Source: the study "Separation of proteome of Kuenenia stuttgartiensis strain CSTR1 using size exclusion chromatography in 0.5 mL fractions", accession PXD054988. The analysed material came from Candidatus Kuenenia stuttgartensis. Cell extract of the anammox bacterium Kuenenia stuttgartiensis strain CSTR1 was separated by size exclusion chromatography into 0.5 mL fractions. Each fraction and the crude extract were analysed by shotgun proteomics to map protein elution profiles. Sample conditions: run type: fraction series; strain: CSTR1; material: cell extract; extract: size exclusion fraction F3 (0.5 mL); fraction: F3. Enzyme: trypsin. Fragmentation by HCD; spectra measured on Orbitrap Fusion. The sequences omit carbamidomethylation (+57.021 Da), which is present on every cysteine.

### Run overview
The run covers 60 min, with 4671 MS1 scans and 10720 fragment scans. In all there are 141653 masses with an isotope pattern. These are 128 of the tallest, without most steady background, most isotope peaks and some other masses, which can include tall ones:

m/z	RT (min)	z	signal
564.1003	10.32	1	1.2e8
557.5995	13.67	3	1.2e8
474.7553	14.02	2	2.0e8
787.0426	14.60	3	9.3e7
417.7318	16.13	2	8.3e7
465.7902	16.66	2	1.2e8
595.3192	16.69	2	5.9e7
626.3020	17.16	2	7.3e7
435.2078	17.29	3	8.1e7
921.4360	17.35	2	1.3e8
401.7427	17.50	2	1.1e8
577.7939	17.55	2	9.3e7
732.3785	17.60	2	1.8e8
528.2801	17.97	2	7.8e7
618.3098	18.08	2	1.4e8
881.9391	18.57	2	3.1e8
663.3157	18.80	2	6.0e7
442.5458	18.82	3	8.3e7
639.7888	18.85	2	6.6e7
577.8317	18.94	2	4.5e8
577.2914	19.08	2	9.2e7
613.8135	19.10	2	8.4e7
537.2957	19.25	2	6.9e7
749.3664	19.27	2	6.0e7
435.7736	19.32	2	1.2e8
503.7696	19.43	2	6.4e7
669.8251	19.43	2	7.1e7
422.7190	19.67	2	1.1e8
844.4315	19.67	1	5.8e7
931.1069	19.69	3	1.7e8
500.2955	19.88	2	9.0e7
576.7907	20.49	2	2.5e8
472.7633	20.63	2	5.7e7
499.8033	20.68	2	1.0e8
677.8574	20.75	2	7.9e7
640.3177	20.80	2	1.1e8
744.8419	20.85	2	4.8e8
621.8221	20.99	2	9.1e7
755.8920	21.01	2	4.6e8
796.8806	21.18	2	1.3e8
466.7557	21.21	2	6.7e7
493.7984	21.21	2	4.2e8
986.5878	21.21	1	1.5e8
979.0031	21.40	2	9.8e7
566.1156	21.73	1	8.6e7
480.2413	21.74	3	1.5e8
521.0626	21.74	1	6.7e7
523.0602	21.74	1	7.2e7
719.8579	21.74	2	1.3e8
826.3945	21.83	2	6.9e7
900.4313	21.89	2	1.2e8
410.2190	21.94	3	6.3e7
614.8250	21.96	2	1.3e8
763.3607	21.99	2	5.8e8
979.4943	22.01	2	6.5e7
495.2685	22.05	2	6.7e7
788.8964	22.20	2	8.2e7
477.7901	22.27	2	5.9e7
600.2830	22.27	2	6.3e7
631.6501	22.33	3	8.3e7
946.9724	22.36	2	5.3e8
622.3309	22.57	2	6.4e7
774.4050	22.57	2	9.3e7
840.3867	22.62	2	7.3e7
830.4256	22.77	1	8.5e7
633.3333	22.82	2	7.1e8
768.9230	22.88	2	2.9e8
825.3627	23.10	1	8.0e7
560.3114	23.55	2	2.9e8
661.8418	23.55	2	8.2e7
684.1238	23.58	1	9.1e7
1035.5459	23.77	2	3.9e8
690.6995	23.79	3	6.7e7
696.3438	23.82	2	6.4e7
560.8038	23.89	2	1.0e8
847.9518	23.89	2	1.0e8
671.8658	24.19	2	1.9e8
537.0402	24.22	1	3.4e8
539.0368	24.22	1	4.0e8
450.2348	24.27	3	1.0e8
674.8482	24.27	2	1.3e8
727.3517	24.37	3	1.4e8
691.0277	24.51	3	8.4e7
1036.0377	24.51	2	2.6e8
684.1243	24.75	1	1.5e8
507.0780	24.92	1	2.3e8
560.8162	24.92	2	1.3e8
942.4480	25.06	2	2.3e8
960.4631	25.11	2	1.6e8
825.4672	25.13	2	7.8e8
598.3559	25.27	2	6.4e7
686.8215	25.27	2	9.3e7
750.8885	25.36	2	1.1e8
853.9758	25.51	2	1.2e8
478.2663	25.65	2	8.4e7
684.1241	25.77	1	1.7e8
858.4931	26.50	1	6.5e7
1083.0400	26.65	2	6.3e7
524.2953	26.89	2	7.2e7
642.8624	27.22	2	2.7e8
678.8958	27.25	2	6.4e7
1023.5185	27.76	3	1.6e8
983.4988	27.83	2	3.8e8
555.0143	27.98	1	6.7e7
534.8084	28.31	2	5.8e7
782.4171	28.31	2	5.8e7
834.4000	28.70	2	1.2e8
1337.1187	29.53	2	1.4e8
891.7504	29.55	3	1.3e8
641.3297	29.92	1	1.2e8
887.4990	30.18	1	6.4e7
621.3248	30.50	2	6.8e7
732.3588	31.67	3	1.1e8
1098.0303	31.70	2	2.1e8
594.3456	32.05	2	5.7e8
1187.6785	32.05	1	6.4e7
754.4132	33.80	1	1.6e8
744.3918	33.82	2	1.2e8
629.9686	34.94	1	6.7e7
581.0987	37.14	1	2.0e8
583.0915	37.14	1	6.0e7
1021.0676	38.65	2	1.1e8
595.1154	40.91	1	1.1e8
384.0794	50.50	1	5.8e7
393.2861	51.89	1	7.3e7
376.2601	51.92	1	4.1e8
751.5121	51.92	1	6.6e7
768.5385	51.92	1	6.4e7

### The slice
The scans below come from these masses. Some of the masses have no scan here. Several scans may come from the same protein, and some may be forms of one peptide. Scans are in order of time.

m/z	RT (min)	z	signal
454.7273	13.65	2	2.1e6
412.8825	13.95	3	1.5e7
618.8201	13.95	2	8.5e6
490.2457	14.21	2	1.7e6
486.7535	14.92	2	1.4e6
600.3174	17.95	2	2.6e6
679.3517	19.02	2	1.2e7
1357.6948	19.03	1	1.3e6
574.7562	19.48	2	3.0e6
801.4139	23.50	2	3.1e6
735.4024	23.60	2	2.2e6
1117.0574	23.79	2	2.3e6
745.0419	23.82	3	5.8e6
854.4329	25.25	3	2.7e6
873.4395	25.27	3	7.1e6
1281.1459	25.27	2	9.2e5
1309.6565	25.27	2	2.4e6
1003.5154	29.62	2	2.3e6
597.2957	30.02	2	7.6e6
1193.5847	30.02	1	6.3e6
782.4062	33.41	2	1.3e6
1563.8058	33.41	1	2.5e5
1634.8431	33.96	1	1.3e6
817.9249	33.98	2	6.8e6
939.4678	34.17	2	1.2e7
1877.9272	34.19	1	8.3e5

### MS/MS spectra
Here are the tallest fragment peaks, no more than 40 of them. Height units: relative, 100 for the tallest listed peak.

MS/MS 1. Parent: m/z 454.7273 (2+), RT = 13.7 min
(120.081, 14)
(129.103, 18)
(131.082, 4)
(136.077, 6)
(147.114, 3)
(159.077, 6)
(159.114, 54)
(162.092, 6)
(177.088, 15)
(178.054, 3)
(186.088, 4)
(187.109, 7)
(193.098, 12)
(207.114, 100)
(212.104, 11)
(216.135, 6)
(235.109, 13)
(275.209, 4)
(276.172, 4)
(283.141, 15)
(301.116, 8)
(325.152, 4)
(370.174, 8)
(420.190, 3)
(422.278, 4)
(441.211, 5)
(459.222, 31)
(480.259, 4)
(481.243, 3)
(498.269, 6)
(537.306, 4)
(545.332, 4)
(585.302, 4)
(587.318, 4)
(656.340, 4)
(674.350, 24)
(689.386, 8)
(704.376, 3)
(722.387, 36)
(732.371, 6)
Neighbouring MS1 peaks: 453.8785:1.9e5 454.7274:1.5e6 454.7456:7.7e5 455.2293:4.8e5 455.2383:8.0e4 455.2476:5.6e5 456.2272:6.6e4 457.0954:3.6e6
Annotation:
177.088: y2
459.222: y5
587.318: y6
674.350: y7
235.109: b2
732.371: b7
159.077: y2-H2O
441.211: y5-H2O
656.340: y7-H2O
207.114: a2
704.376: a7
186.088: NA internal
212.104: PN internal
216.135: SK internal
283.141: PNA internal
370.174: PNAS internal
120.081: immonium F
Peptide matches: {"SFSKPNASA": "99%"}
Protein: Glutamate synthase (NADPH) large chain (KsCSTR_24380, Q1Q3W5, Kuenenia stuttgartiensis)

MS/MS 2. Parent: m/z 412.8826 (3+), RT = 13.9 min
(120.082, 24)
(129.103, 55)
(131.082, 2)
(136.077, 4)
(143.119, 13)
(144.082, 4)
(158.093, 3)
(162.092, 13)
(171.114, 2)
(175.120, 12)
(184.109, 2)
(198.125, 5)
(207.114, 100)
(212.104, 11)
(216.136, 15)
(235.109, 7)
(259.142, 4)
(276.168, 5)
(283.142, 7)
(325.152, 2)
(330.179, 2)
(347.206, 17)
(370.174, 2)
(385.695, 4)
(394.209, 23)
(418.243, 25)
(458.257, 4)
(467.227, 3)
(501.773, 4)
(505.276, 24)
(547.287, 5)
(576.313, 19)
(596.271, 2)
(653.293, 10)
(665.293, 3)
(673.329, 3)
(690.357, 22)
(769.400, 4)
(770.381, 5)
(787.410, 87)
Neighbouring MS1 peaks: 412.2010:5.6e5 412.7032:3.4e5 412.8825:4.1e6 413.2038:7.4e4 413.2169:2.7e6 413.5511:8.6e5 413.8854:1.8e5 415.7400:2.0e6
Compared with scan 1, this peptide measures about 328.19 Da heavier. The peaks in common include scan 1's b2. Shifted by that mass: that scan's y2 to 505.276 (y5 here), y5 to 787.410 (y8 here).
Annotation:
175.120: y1
276.168: y2
347.206: y3
418.243: y4
505.276: y5
576.313: y6
690.357: y7
787.410: y8
394.209: y8++
458.257: y9++
501.773: y10++
235.109: b2
547.287: b5
158.093: y1-NH3
259.142: y2-NH3
330.179: y3-NH3
673.329: y7-NH3
769.400: y8-H2O
770.381: y8-NH3
385.695: y8-NH3++
207.114: a2
184.109: PN-CO internal
198.125: SK-H2O internal
212.104: PN internal
216.136: SK internal
283.142: PNA internal
370.174: PNAS internal
120.082: immonium F
Peptide matches: {"SFSKPNASAATR": "99%"}
Protein: Glutamate synthase (NADPH) large chain (KsCSTR_24380, Q1Q3W5, Kuenenia stuttgartiensis)

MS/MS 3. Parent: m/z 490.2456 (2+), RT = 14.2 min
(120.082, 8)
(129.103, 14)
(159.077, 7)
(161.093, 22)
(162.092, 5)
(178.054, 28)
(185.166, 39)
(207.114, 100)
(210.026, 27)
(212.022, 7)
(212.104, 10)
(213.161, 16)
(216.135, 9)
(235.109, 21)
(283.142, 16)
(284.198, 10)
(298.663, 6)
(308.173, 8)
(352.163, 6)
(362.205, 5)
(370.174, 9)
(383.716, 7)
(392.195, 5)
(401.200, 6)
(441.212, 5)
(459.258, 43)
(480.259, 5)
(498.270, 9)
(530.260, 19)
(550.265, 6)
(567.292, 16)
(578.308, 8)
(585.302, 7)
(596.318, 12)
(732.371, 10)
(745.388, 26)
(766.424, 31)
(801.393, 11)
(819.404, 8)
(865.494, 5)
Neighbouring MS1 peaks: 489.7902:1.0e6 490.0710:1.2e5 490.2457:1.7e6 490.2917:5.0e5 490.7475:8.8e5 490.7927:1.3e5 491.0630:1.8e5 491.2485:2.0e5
Relative to scan 1, the neutral mass is about 71.04 Da heavier. Recurring here: scan 1's b2 and b7. Moved by the same mass: that scan's y5 to 530.260 (y6 here), y7 to 745.388 (y8 here).
Annotation:
161.093: y2
530.260: y6
745.388: y8
235.109: b2
732.371: b7
819.404: b8
801.393: b8-H2O
401.200: b8-H2O++
207.114: a2
283.142: PNA internal
370.174: PNAS internal
441.212: PNASA internal
120.082: immonium F
Peptide matches: {"SFSKPNASAA": "65%"}
Protein: Glutamate synthase (NADPH) large chain (KsCSTR_24380, Q1Q3W5, Kuenenia stuttgartiensis), if the peptide is right

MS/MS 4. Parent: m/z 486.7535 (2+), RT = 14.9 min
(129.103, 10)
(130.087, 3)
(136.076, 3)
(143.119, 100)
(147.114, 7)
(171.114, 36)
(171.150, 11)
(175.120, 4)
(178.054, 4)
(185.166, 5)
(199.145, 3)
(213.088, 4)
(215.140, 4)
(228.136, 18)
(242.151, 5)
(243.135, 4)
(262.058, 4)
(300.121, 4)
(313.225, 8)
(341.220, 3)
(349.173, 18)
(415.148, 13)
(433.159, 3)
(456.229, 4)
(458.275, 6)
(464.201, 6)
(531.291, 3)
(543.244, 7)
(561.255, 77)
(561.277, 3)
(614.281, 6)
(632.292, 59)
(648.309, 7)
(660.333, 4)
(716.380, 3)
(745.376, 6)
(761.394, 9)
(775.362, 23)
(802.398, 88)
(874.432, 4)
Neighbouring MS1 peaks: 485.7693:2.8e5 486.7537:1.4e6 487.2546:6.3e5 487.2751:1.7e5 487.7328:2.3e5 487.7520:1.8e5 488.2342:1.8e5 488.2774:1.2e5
Annotation:
147.114: y1
349.173: y3
464.201: y4
561.255: y5
632.292: y6
745.376: y7
802.398: y8
171.114: b2
228.136: b3
341.220: b4
129.103: y1-H2O
130.087: y1-NH3
543.244: y5-H2O
614.281: y6-H2O
143.119: a2
313.225: a4
213.088: PD internal
242.151: GIA internal
300.121: PDS internal
415.148: PDSD internal
Peptide matches: {"AVGIAPDSDK": "99%"}
Protein: Glutamate synthase (NADPH) large chain (KsCSTR_24380, Q1Q3W5, Kuenenia stuttgartiensis)

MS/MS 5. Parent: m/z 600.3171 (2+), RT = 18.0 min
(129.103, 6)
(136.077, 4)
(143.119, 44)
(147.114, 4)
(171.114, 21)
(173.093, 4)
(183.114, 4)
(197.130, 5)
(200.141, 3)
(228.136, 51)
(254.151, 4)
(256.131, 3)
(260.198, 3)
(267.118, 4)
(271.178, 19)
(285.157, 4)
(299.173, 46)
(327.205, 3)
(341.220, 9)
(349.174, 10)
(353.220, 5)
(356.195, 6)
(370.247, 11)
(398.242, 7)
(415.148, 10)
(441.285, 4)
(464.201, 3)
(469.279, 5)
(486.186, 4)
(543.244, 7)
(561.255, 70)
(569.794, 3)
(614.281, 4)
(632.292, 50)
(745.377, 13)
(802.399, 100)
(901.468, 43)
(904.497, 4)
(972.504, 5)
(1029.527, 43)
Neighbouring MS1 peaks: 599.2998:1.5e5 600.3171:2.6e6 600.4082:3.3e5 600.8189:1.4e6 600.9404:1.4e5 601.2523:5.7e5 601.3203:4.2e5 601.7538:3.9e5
Relative to scan 4, the neutral mass is about 227.13 Da heavier. Recurring here: scan 4's b3, y1, y3, y4, y5, y6, y7 and y8.
Annotation:
147.114: y1
349.174: y3
464.201: y4
561.255: y5
632.292: y6
745.377: y7
802.399: y8
901.468: y9
972.504: y10
1029.527: y11
171.114: b2
228.136: b3
299.173: b4
398.242: b5
129.103: y1-H2O
543.244: y5-H2O
614.281: y6-H2O
143.119: a2
200.141: a3
271.178: a4
370.247: a5
285.157: GAVG internal
327.205: VGAV internal
341.220: AVGI internal
415.148: PDSD internal
Peptide matches: {"AVGAVGIAPDSDK": "99%"}
Protein: Glutamate synthase (NADPH) large chain (KsCSTR_24380, Q1Q3W5, Kuenenia stuttgartiensis)

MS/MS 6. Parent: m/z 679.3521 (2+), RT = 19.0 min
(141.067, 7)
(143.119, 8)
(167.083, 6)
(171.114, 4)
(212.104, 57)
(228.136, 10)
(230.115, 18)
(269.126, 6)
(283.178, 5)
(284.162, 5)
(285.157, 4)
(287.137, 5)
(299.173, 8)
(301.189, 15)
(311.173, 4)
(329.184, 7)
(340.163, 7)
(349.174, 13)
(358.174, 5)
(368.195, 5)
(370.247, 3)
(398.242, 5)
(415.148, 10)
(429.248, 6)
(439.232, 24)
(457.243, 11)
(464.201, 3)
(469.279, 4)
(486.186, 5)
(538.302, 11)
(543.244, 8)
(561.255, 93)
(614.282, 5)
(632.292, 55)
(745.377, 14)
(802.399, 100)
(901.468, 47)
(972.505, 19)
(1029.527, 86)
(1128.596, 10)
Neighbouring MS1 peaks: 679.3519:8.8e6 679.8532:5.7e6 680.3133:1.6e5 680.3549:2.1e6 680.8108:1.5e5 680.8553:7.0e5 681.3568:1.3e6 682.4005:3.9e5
Relative to scan 5, this peptide measures about 158.07 Da heavier. The peaks in common include scan 5's y4, y5, y6, y7, y8, y9, y10 and y11. Shifted by that mass: scan 5's b2 to 329.184 (b4 here), b4 to 457.243 (b6 here).
Annotation:
349.174: y3
464.201: y4
561.255: y5
632.292: y6
745.377: y7
802.399: y8
901.468: y9
972.505: y10
1029.527: y11
1128.596: y12
230.115: b3
329.184: b4
457.243: b6
543.244: y5-H2O
614.282: y6-H2O
141.067: b2-H2O
212.104: b3-H2O
311.173: b4-H2O
368.195: b5-H2O
439.232: b6-H2O
538.302: b7-H2O
301.189: a4
429.248: a6
143.119: AV-CO internal
171.114: AV internal
228.136: AVG internal
285.157: GAVG internal
299.173: AVGA internal
415.148: PDSD internal
Peptide matches: {"GTAVGAVGIAPDSDK": "99%"}
Protein: Glutamate synthase (NADPH) large chain (KsCSTR_24380, Q1Q3W5, Kuenenia stuttgartiensis)

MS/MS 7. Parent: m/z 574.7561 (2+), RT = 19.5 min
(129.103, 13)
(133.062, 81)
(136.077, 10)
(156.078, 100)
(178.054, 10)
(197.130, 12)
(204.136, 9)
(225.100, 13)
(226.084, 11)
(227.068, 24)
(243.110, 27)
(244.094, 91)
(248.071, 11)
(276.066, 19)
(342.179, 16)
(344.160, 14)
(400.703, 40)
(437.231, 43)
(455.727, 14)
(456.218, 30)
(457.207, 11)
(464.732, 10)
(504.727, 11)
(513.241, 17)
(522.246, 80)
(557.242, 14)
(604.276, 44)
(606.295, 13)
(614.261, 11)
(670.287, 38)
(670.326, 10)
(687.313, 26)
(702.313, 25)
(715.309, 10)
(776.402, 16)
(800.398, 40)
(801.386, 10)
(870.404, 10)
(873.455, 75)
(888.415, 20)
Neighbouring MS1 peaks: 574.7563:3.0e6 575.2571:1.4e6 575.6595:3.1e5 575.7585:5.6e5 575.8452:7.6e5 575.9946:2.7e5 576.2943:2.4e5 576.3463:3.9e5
Annotation:
204.136: y2
606.295: y5
776.402: y7
873.455: y8
437.231: y8++
276.066: b2
129.103: y1-H2O
248.071: a2
Peptide matches: {"DCPGICEIGK": "75%"}
Protein: Glutamate synthase (NADPH) large chain (KsCSTR_24380, Q1Q3W5, Kuenenia stuttgartiensis), if the peptide is right

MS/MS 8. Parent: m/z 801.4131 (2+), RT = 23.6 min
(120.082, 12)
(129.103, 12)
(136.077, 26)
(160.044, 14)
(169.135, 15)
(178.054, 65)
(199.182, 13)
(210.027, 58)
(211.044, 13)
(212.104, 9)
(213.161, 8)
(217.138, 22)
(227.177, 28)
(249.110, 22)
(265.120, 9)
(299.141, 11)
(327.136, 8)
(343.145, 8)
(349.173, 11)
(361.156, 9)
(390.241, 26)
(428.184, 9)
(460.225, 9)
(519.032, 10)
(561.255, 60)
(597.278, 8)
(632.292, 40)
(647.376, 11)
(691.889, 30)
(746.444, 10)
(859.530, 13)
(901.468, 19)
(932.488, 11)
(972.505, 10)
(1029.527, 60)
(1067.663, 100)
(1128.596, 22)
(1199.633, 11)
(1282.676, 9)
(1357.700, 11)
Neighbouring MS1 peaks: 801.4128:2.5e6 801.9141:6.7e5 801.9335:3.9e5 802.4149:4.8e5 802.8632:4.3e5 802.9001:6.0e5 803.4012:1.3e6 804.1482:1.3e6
Relative to scan 6, the neutral mass is about 244.12 Da heavier. Shared peaks include scan 6's y3, y5, y6, y9, y10, y11 and y12.
Annotation:
349.173: y3
561.255: y5
632.292: y6
901.468: y9
972.505: y10
1029.527: y11
1128.596: y12
1199.633: y13
1357.700: y15
129.103: y1-H2O
1282.676: y14-H2O
217.138: a2
361.156: MGTA internal
Peptide matches: {"IMGTAVGAVGIAPDSDK": "99%"}
Protein: Glutamate synthase (NADPH) large chain (KsCSTR_24380, Q1Q3W5, Kuenenia stuttgartiensis)

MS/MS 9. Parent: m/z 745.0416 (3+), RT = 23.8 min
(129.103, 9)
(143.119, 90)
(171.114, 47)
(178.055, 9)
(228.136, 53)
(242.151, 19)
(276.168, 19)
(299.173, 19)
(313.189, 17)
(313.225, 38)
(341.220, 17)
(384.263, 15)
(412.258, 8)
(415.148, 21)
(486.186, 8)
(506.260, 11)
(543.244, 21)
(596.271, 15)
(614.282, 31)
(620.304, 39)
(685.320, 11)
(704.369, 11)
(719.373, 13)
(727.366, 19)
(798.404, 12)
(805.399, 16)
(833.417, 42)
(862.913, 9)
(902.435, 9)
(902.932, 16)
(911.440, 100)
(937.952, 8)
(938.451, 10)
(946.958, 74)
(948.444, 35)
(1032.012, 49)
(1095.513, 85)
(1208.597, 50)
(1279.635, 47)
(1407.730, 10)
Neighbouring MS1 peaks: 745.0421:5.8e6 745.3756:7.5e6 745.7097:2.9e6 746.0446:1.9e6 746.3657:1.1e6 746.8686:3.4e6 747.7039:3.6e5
Relative to scan 4, this peptide measures about 1260.61 Da heavier. Shared peaks include scan 4's b2, b3 and b4. Shifted by that mass: that scan's y1 to 1407.730 (y12 here).
Annotation:
276.168: y2
506.260: y4
620.304: y5
719.373: y6
833.417: y7
948.444: y8
1095.513: y9
1208.597: y10
1279.635: y11
1407.730: y12
704.369: y12++
805.399: y14++
862.913: y15++
911.440: y16++
946.958: y17++
1032.012: y19++
171.114: b2
228.136: b3
341.220: b4
412.258: b5
902.435: y16-H2O++
902.932: y16-NH3++
937.952: y17-H2O++
938.451: y17-NH3++
798.404: b16-H2O++
143.119: a2
313.225: a4
384.263: a5
242.151: GIA internal
415.148: PDSD internal
543.244: PDSDK internal
614.282: PDSDKA internal
Peptide matches: {"AVGIAPDSDKAIFDNVNTETR": "99%"}
Protein: Glutamate synthase (NADPH) large chain (KsCSTR_24380, Q1Q3W5, Kuenenia stuttgartiensis)

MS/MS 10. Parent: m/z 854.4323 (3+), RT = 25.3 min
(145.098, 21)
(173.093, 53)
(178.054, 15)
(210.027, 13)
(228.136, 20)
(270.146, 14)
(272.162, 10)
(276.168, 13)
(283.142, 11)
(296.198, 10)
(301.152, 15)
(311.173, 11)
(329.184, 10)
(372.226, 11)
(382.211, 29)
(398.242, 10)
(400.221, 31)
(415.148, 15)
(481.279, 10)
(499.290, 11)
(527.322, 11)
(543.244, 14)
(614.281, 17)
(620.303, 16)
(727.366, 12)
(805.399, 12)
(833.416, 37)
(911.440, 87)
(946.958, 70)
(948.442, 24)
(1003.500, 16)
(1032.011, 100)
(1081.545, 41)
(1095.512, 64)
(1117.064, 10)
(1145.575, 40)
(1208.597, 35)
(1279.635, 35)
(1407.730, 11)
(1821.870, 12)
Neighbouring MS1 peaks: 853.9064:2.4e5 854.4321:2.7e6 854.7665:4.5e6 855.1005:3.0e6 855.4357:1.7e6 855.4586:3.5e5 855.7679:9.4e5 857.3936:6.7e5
Compared with scan 9, the neutral mass is about 328.17 Da heavier. The peaks in common include scan 9's y9, y10, y11, y12, y14++, y16++, y17++ and y19++. Shifted by that mass: that scan's b2 to 499.290 (b6 here).
Annotation:
276.168: y2
620.303: y5
833.416: y7
948.442: y8
1095.512: y9
1208.597: y10
1279.635: y11
1407.730: y12
805.399: y14++
1821.870: y16
911.440: y16++
946.958: y17++
1003.500: y18++
1032.011: y19++
1081.545: y20++
1117.064: y21++
1145.575: y22++
173.093: b2
272.162: b3
329.184: b4
400.221: b5
499.290: b6
311.173: b4-H2O
382.211: b5-H2O
481.279: b6-H2O
145.098: a2
372.226: a5
228.136: AVG internal
415.148: PDSD internal
543.244: PDSDK internal
614.281: PDSDKA internal
Peptide matches: {"TAVGAVGIAPDSDKAIFDNVNTETR": "99%"}
Protein: Glutamate synthase (NADPH) large chain (KsCSTR_24380, Q1Q3W5, Kuenenia stuttgartiensis)

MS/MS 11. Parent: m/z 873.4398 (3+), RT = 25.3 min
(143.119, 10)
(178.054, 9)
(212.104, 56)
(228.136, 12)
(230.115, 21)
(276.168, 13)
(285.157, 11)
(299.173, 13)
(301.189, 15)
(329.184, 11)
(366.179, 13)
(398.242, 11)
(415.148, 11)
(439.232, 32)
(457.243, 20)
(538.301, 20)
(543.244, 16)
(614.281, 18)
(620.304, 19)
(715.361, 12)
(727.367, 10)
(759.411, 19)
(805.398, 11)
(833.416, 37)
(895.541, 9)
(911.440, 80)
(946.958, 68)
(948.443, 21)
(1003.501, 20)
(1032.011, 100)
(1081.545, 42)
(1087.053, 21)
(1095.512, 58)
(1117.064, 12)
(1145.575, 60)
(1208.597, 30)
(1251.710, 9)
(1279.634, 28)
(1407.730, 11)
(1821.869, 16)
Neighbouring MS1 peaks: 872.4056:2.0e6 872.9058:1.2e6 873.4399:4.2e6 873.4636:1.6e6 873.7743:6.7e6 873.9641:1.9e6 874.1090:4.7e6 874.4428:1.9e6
Against scan 10, the neutral mass is about 57.02 Da heavier. The two peak together, so the shorter may have broken off the longer in the ion source. Shared peaks include scan 10's y16, y16++, y17++, y18++, y19++, y20++, y21++ and y22++. Shifted by that mass: scan 10's b2 to 230.115 (b3 here), b3 to 329.184 (b4 here), b5 to 457.243 (b6 here).
Annotation:
276.168: y2
620.304: y5
833.416: y7
948.443: y8
1095.512: y9
1208.597: y10
1279.634: y11
1407.730: y12
805.398: y14++
1821.869: y16
911.440: y16++
946.958: y17++
1003.501: y18++
1032.011: y19++
1081.545: y20++
1117.064: y21++
1145.575: y22++
230.115: b3
329.184: b4
457.243: b6
212.104: b3-H2O
439.232: b6-H2O
538.301: b7-H2O
301.189: a4
228.136: AVG internal
285.157: GAVG internal
299.173: AVGA internal
415.148: PDSD internal
543.244: PDSDK internal
614.281: PDSDKA internal
Peptide matches: {"GTAVGAVGIAPDSDKAIFDNVNTETR": "99%"}
Protein: Glutamate synthase (NADPH) large chain (KsCSTR_24380, Q1Q3W5, Kuenenia stuttgartiensis)

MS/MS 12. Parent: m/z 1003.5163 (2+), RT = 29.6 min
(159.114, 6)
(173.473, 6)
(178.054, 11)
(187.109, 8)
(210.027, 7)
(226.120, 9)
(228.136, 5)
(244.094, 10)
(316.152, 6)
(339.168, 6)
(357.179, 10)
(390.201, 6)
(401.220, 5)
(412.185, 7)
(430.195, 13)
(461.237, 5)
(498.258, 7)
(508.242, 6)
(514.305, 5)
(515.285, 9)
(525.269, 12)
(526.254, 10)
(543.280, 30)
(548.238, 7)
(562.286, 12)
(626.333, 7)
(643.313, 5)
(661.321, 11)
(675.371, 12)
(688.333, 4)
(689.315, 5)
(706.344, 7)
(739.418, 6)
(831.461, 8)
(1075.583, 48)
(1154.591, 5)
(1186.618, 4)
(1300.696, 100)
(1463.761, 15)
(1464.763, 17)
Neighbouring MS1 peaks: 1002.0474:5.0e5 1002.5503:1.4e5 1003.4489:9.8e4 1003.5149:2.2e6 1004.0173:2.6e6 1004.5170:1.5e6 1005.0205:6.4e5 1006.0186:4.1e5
Annotation:
390.201: y4
461.237: y5
562.286: y6
675.371: y7
831.461: y9
1075.583: y11
1300.696: y13
1463.761: y14
187.109: b2
316.152: b3
430.195: b4
543.280: b5
706.344: b6
1186.618: y12-NH3
412.185: b4-H2O
525.269: b5-H2O
526.254: b5-NH3
688.333: b6-H2O
689.315: b6-NH3
159.114: a2
515.285: a5
226.120: PQ internal
228.136: NL internal
244.094: EN internal
339.168: ENL-H2O internal
357.179: ENL internal
401.220: PFGV internal
514.305: PFGVI internal
626.333: PQPFGV internal
1464.763: y14 iso1
Peptide matches: {"SVENLYPQPFGVITAGADK": "99%"}
Protein: Glutamate synthase (NADPH) large chain (KsCSTR_24380, Q1Q3W5, Kuenenia stuttgartiensis)

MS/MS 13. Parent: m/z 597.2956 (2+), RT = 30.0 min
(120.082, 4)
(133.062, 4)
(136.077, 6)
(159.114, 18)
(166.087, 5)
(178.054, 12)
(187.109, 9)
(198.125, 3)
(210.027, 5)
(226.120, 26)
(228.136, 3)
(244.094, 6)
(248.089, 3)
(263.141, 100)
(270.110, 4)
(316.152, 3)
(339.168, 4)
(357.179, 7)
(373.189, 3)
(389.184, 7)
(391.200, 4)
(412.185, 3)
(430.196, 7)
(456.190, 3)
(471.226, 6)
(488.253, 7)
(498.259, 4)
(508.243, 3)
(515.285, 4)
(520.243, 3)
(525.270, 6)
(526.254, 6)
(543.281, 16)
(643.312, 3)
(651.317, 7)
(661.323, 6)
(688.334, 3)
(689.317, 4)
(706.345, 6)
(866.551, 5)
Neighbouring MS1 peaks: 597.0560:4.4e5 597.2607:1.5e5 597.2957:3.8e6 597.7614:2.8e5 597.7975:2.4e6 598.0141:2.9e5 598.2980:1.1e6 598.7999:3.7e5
Compared with scan 12, the neutral mass is about 812.44 Da lighter. The peaks in common include that scan's b2, b3, b4, b5 and b6. Moved by the same mass: that scan's y11 to 263.141 (y2 here), y13 to 488.253 (y4 here), y14 to 651.317 (y5 here).
Annotation:
166.087: y1
263.141: y2
391.200: y3
488.253: y4
651.317: y5
187.109: b2
316.152: b3
430.196: b4
543.281: b5
706.345: b6
373.189: y3-H2O
471.226: y4-NH3
412.185: b4-H2O
525.270: b5-H2O
526.254: b5-NH3
688.334: b6-H2O
689.317: b6-NH3
159.114: a2
515.285: a5
198.125: PQ-CO internal
226.120: PQ internal
228.136: NL internal
244.094: EN internal
339.168: ENL-H2O internal
357.179: ENL internal
389.184: YPQ internal
520.243: ENLY internal
120.082: immonium F
136.077: immonium Y
Peptide matches: {"SVENLYPQPF": "99%"}
Protein: Glutamate synthase (NADPH) large chain (KsCSTR_24380, Q1Q3W5, Kuenenia stuttgartiensis)

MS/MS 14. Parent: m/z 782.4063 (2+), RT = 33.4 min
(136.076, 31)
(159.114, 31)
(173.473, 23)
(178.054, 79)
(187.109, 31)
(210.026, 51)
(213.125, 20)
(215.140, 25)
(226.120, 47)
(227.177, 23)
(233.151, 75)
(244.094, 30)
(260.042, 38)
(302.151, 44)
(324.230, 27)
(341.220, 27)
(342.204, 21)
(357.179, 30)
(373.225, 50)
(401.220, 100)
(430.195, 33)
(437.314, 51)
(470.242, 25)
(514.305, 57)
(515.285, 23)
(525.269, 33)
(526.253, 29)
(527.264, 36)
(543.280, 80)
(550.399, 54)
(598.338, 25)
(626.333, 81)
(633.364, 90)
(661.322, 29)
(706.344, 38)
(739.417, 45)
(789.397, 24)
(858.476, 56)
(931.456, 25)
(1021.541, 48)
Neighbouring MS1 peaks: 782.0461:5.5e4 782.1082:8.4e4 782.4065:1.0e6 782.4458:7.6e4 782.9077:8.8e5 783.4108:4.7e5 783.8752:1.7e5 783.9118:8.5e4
Relative to scan 13, the neutral mass is about 370.22 Da heavier. The peaks in common include that scan's b2, b4, b5 and b6. Shifted by that mass: that scan's y2 to 633.364 (y6 here), y4 to 858.476 (y8 here), y5 to 1021.541 (y9 here).
Annotation:
233.151: y2
633.364: y6
858.476: y8
1021.541: y9
187.109: b2
430.195: b4
543.280: b5
706.344: b6
931.456: b8
215.140: y2-H2O
525.269: b5-H2O
526.253: b5-NH3
159.114: a2
515.285: a5
302.151: PFG internal
357.179: ENL internal
401.220: PFGV internal
470.242: PQPF internal
514.305: PFGVI internal
527.264: PQPFG internal
626.333: PQPFGV internal
136.076: immonium Y
Peptide matches: {"SVENLYPQPFGVIT": "90%"}
Protein: Glutamate synthase (NADPH) large chain (KsCSTR_24380, Q1Q3W5, Kuenenia stuttgartiensis)

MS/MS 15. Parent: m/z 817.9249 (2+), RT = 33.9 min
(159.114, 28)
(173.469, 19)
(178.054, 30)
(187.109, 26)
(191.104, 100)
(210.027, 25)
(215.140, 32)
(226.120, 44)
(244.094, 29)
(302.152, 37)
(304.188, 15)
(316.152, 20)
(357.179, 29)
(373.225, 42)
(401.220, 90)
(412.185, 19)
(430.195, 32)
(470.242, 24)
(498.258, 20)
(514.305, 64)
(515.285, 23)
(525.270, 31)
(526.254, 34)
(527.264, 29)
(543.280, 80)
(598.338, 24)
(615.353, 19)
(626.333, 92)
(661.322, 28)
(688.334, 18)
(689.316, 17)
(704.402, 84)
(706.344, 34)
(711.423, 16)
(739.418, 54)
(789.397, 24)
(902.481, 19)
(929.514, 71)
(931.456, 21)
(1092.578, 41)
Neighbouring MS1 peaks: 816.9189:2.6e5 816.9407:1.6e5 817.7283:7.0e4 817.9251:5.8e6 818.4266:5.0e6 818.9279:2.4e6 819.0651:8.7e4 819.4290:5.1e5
Against scan 14, the neutral mass is about 71.04 Da heavier. The peaks in common include that scan's b2, b4, b5, b6 and b8. Moved by the same mass: that scan's y2 to 304.188 (y3 here), y6 to 704.402 (y7 here), y8 to 929.514 (y9 here), y9 to 1092.578 (y10 here).
Annotation:
191.104: y2
304.188: y3
704.402: y7
929.514: y9
1092.578: y10
187.109: b2
316.152: b3
430.195: b4
543.280: b5
706.344: b6
931.456: b8
412.185: b4-H2O
525.270: b5-H2O
526.254: b5-NH3
688.334: b6-H2O
689.316: b6-NH3
159.114: a2
515.285: a5
215.140: IT internal
226.120: PQ internal
244.094: EN internal
302.152: PFG internal
357.179: ENL internal
401.220: PFGV internal
470.242: PQPF internal
514.305: PFGVI internal
527.264: PQPFG internal
615.353: PFGVIT internal
626.333: PQPFGV internal
Peptide matches: {"SVENLYPQPFGVITA": "99%"}
Protein: Glutamate synthase (NADPH) large chain (KsCSTR_24380, Q1Q3W5, Kuenenia stuttgartiensis)

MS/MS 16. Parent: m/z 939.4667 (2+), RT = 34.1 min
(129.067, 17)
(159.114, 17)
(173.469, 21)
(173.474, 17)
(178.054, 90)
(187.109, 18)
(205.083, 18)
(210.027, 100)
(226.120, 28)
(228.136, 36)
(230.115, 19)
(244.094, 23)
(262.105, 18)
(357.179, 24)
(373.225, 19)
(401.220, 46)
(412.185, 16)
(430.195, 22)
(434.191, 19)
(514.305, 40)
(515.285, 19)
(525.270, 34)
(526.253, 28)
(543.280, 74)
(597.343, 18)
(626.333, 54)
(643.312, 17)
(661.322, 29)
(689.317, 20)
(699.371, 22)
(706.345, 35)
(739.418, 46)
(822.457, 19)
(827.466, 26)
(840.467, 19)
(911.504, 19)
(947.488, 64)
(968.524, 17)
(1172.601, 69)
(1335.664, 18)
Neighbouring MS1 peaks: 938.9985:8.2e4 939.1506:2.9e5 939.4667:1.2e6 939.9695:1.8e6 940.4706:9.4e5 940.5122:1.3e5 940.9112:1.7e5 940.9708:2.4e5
Compared with scan 12, this peptide measures about 128.10 Da lighter. Shared peaks include that scan's b2, b4, b5 and b6. Shifted by that mass: that scan's y4 to 262.105 (y3 here), y6 to 434.191 (y5 here), y11 to 947.488 (y10 here), y13 to 1172.601 (y12 here), y14 to 1335.664 (y13 here).
Annotation:
205.083: y2
262.105: y3
434.191: y5
947.488: y10
1172.601: y12
1335.664: y13
187.109: b2
430.195: b4
543.280: b5
706.345: b6
244.094: y3-H2O
412.185: b4-H2O
525.270: b5-H2O
526.253: b5-NH3
689.317: b6-NH3
159.114: a2
515.285: a5
230.115: TAG internal
357.179: ENL internal
401.220: PFGV internal
514.305: PFGVI internal
626.333: PQPFGV internal
Peptide matches: {"SVENLYPQPFGVITAGAD": "90%"}
Protein: Glutamate synthase (NADPH) large chain (KsCSTR_24380, Q1Q3W5, Kuenenia stuttgartiensis)

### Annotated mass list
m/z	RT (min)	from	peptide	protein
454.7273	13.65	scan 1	SFSKPNASA	Glutamate synthase (NADPH) large chain (Q1Q3W5)
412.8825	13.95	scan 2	SFSKPNASAATR	Glutamate synthase (NADPH) large chain (Q1Q3W5)
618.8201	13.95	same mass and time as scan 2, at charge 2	SFSKPNASAATR	Glutamate synthase (NADPH) large chain (Q1Q3W5)
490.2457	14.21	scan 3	SFSKPNASAA (uncertain)	Glutamate synthase (NADPH) large chain (Q1Q3W5), if the peptide is right
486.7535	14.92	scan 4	AVGIAPDSDK	Glutamate synthase (NADPH) large chain (Q1Q3W5)
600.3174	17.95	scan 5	AVGAVGIAPDSDK	Glutamate synthase (NADPH) large chain (Q1Q3W5)
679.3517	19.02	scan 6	GTAVGAVGIAPDSDK	Glutamate synthase (NADPH) large chain (Q1Q3W5)
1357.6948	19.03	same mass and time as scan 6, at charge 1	GTAVGAVGIAPDSDK	Glutamate synthase (NADPH) large chain (Q1Q3W5)
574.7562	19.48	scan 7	DCPGICEIGK (uncertain)	Glutamate synthase (NADPH) large chain (Q1Q3W5), if the peptide is right
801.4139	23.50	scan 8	IMGTAVGAVGIAPDSDK	Glutamate synthase (NADPH) large chain (Q1Q3W5)
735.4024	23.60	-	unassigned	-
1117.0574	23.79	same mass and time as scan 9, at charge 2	AVGIAPDSDKAIFDNVNTETR	Glutamate synthase (NADPH) large chain (Q1Q3W5)
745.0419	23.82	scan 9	AVGIAPDSDKAIFDNVNTETR	Glutamate synthase (NADPH) large chain (Q1Q3W5)
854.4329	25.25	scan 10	TAVGAVGIAPDSDKAIFDNVNTETR	Glutamate synthase (NADPH) large chain (Q1Q3W5)
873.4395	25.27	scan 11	GTAVGAVGIAPDSDKAIFDNVNTETR	Glutamate synthase (NADPH) large chain (Q1Q3W5)
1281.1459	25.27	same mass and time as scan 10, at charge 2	TAVGAVGIAPDSDKAIFDNVNTETR	Glutamate synthase (NADPH) large chain (Q1Q3W5)
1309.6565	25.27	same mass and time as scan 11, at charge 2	GTAVGAVGIAPDSDKAIFDNVNTETR	Glutamate synthase (NADPH) large chain (Q1Q3W5)
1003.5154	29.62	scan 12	SVENLYPQPFGVITAGADK	Glutamate synthase (NADPH) large chain (Q1Q3W5)
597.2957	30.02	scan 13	SVENLYPQPF	Glutamate synthase (NADPH) large chain (Q1Q3W5)
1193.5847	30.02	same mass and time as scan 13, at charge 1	SVENLYPQPF	Glutamate synthase (NADPH) large chain (Q1Q3W5)
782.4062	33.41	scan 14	SVENLYPQPFGVIT	Glutamate synthase (NADPH) large chain (Q1Q3W5)
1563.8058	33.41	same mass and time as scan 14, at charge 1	SVENLYPQPFGVIT	Glutamate synthase (NADPH) large chain (Q1Q3W5)
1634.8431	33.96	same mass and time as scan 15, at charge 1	SVENLYPQPFGVITA	Glutamate synthase (NADPH) large chain (Q1Q3W5)
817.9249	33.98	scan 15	SVENLYPQPFGVITA	Glutamate synthase (NADPH) large chain (Q1Q3W5)
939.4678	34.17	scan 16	SVENLYPQPFGVITAGAD	Glutamate synthase (NADPH) large chain (Q1Q3W5)
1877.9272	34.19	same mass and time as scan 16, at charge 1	SVENLYPQPFGVITAGAD	Glutamate synthase (NADPH) large chain (Q1Q3W5)

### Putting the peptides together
- Scans 1, 2, 4, 5, 6, 8, 9, 10, 11, 12, 13, 14, 15 and 16: 14 peptides of Glutamate synthase (NADPH) large chain (KsCSTR_24380, Q1Q3W5, Kuenenia stuttgartiensis). These scans cover residues 2-13, 49-67 and 78-105 of its 579 residues. Scans 3 and 7 may belong here too.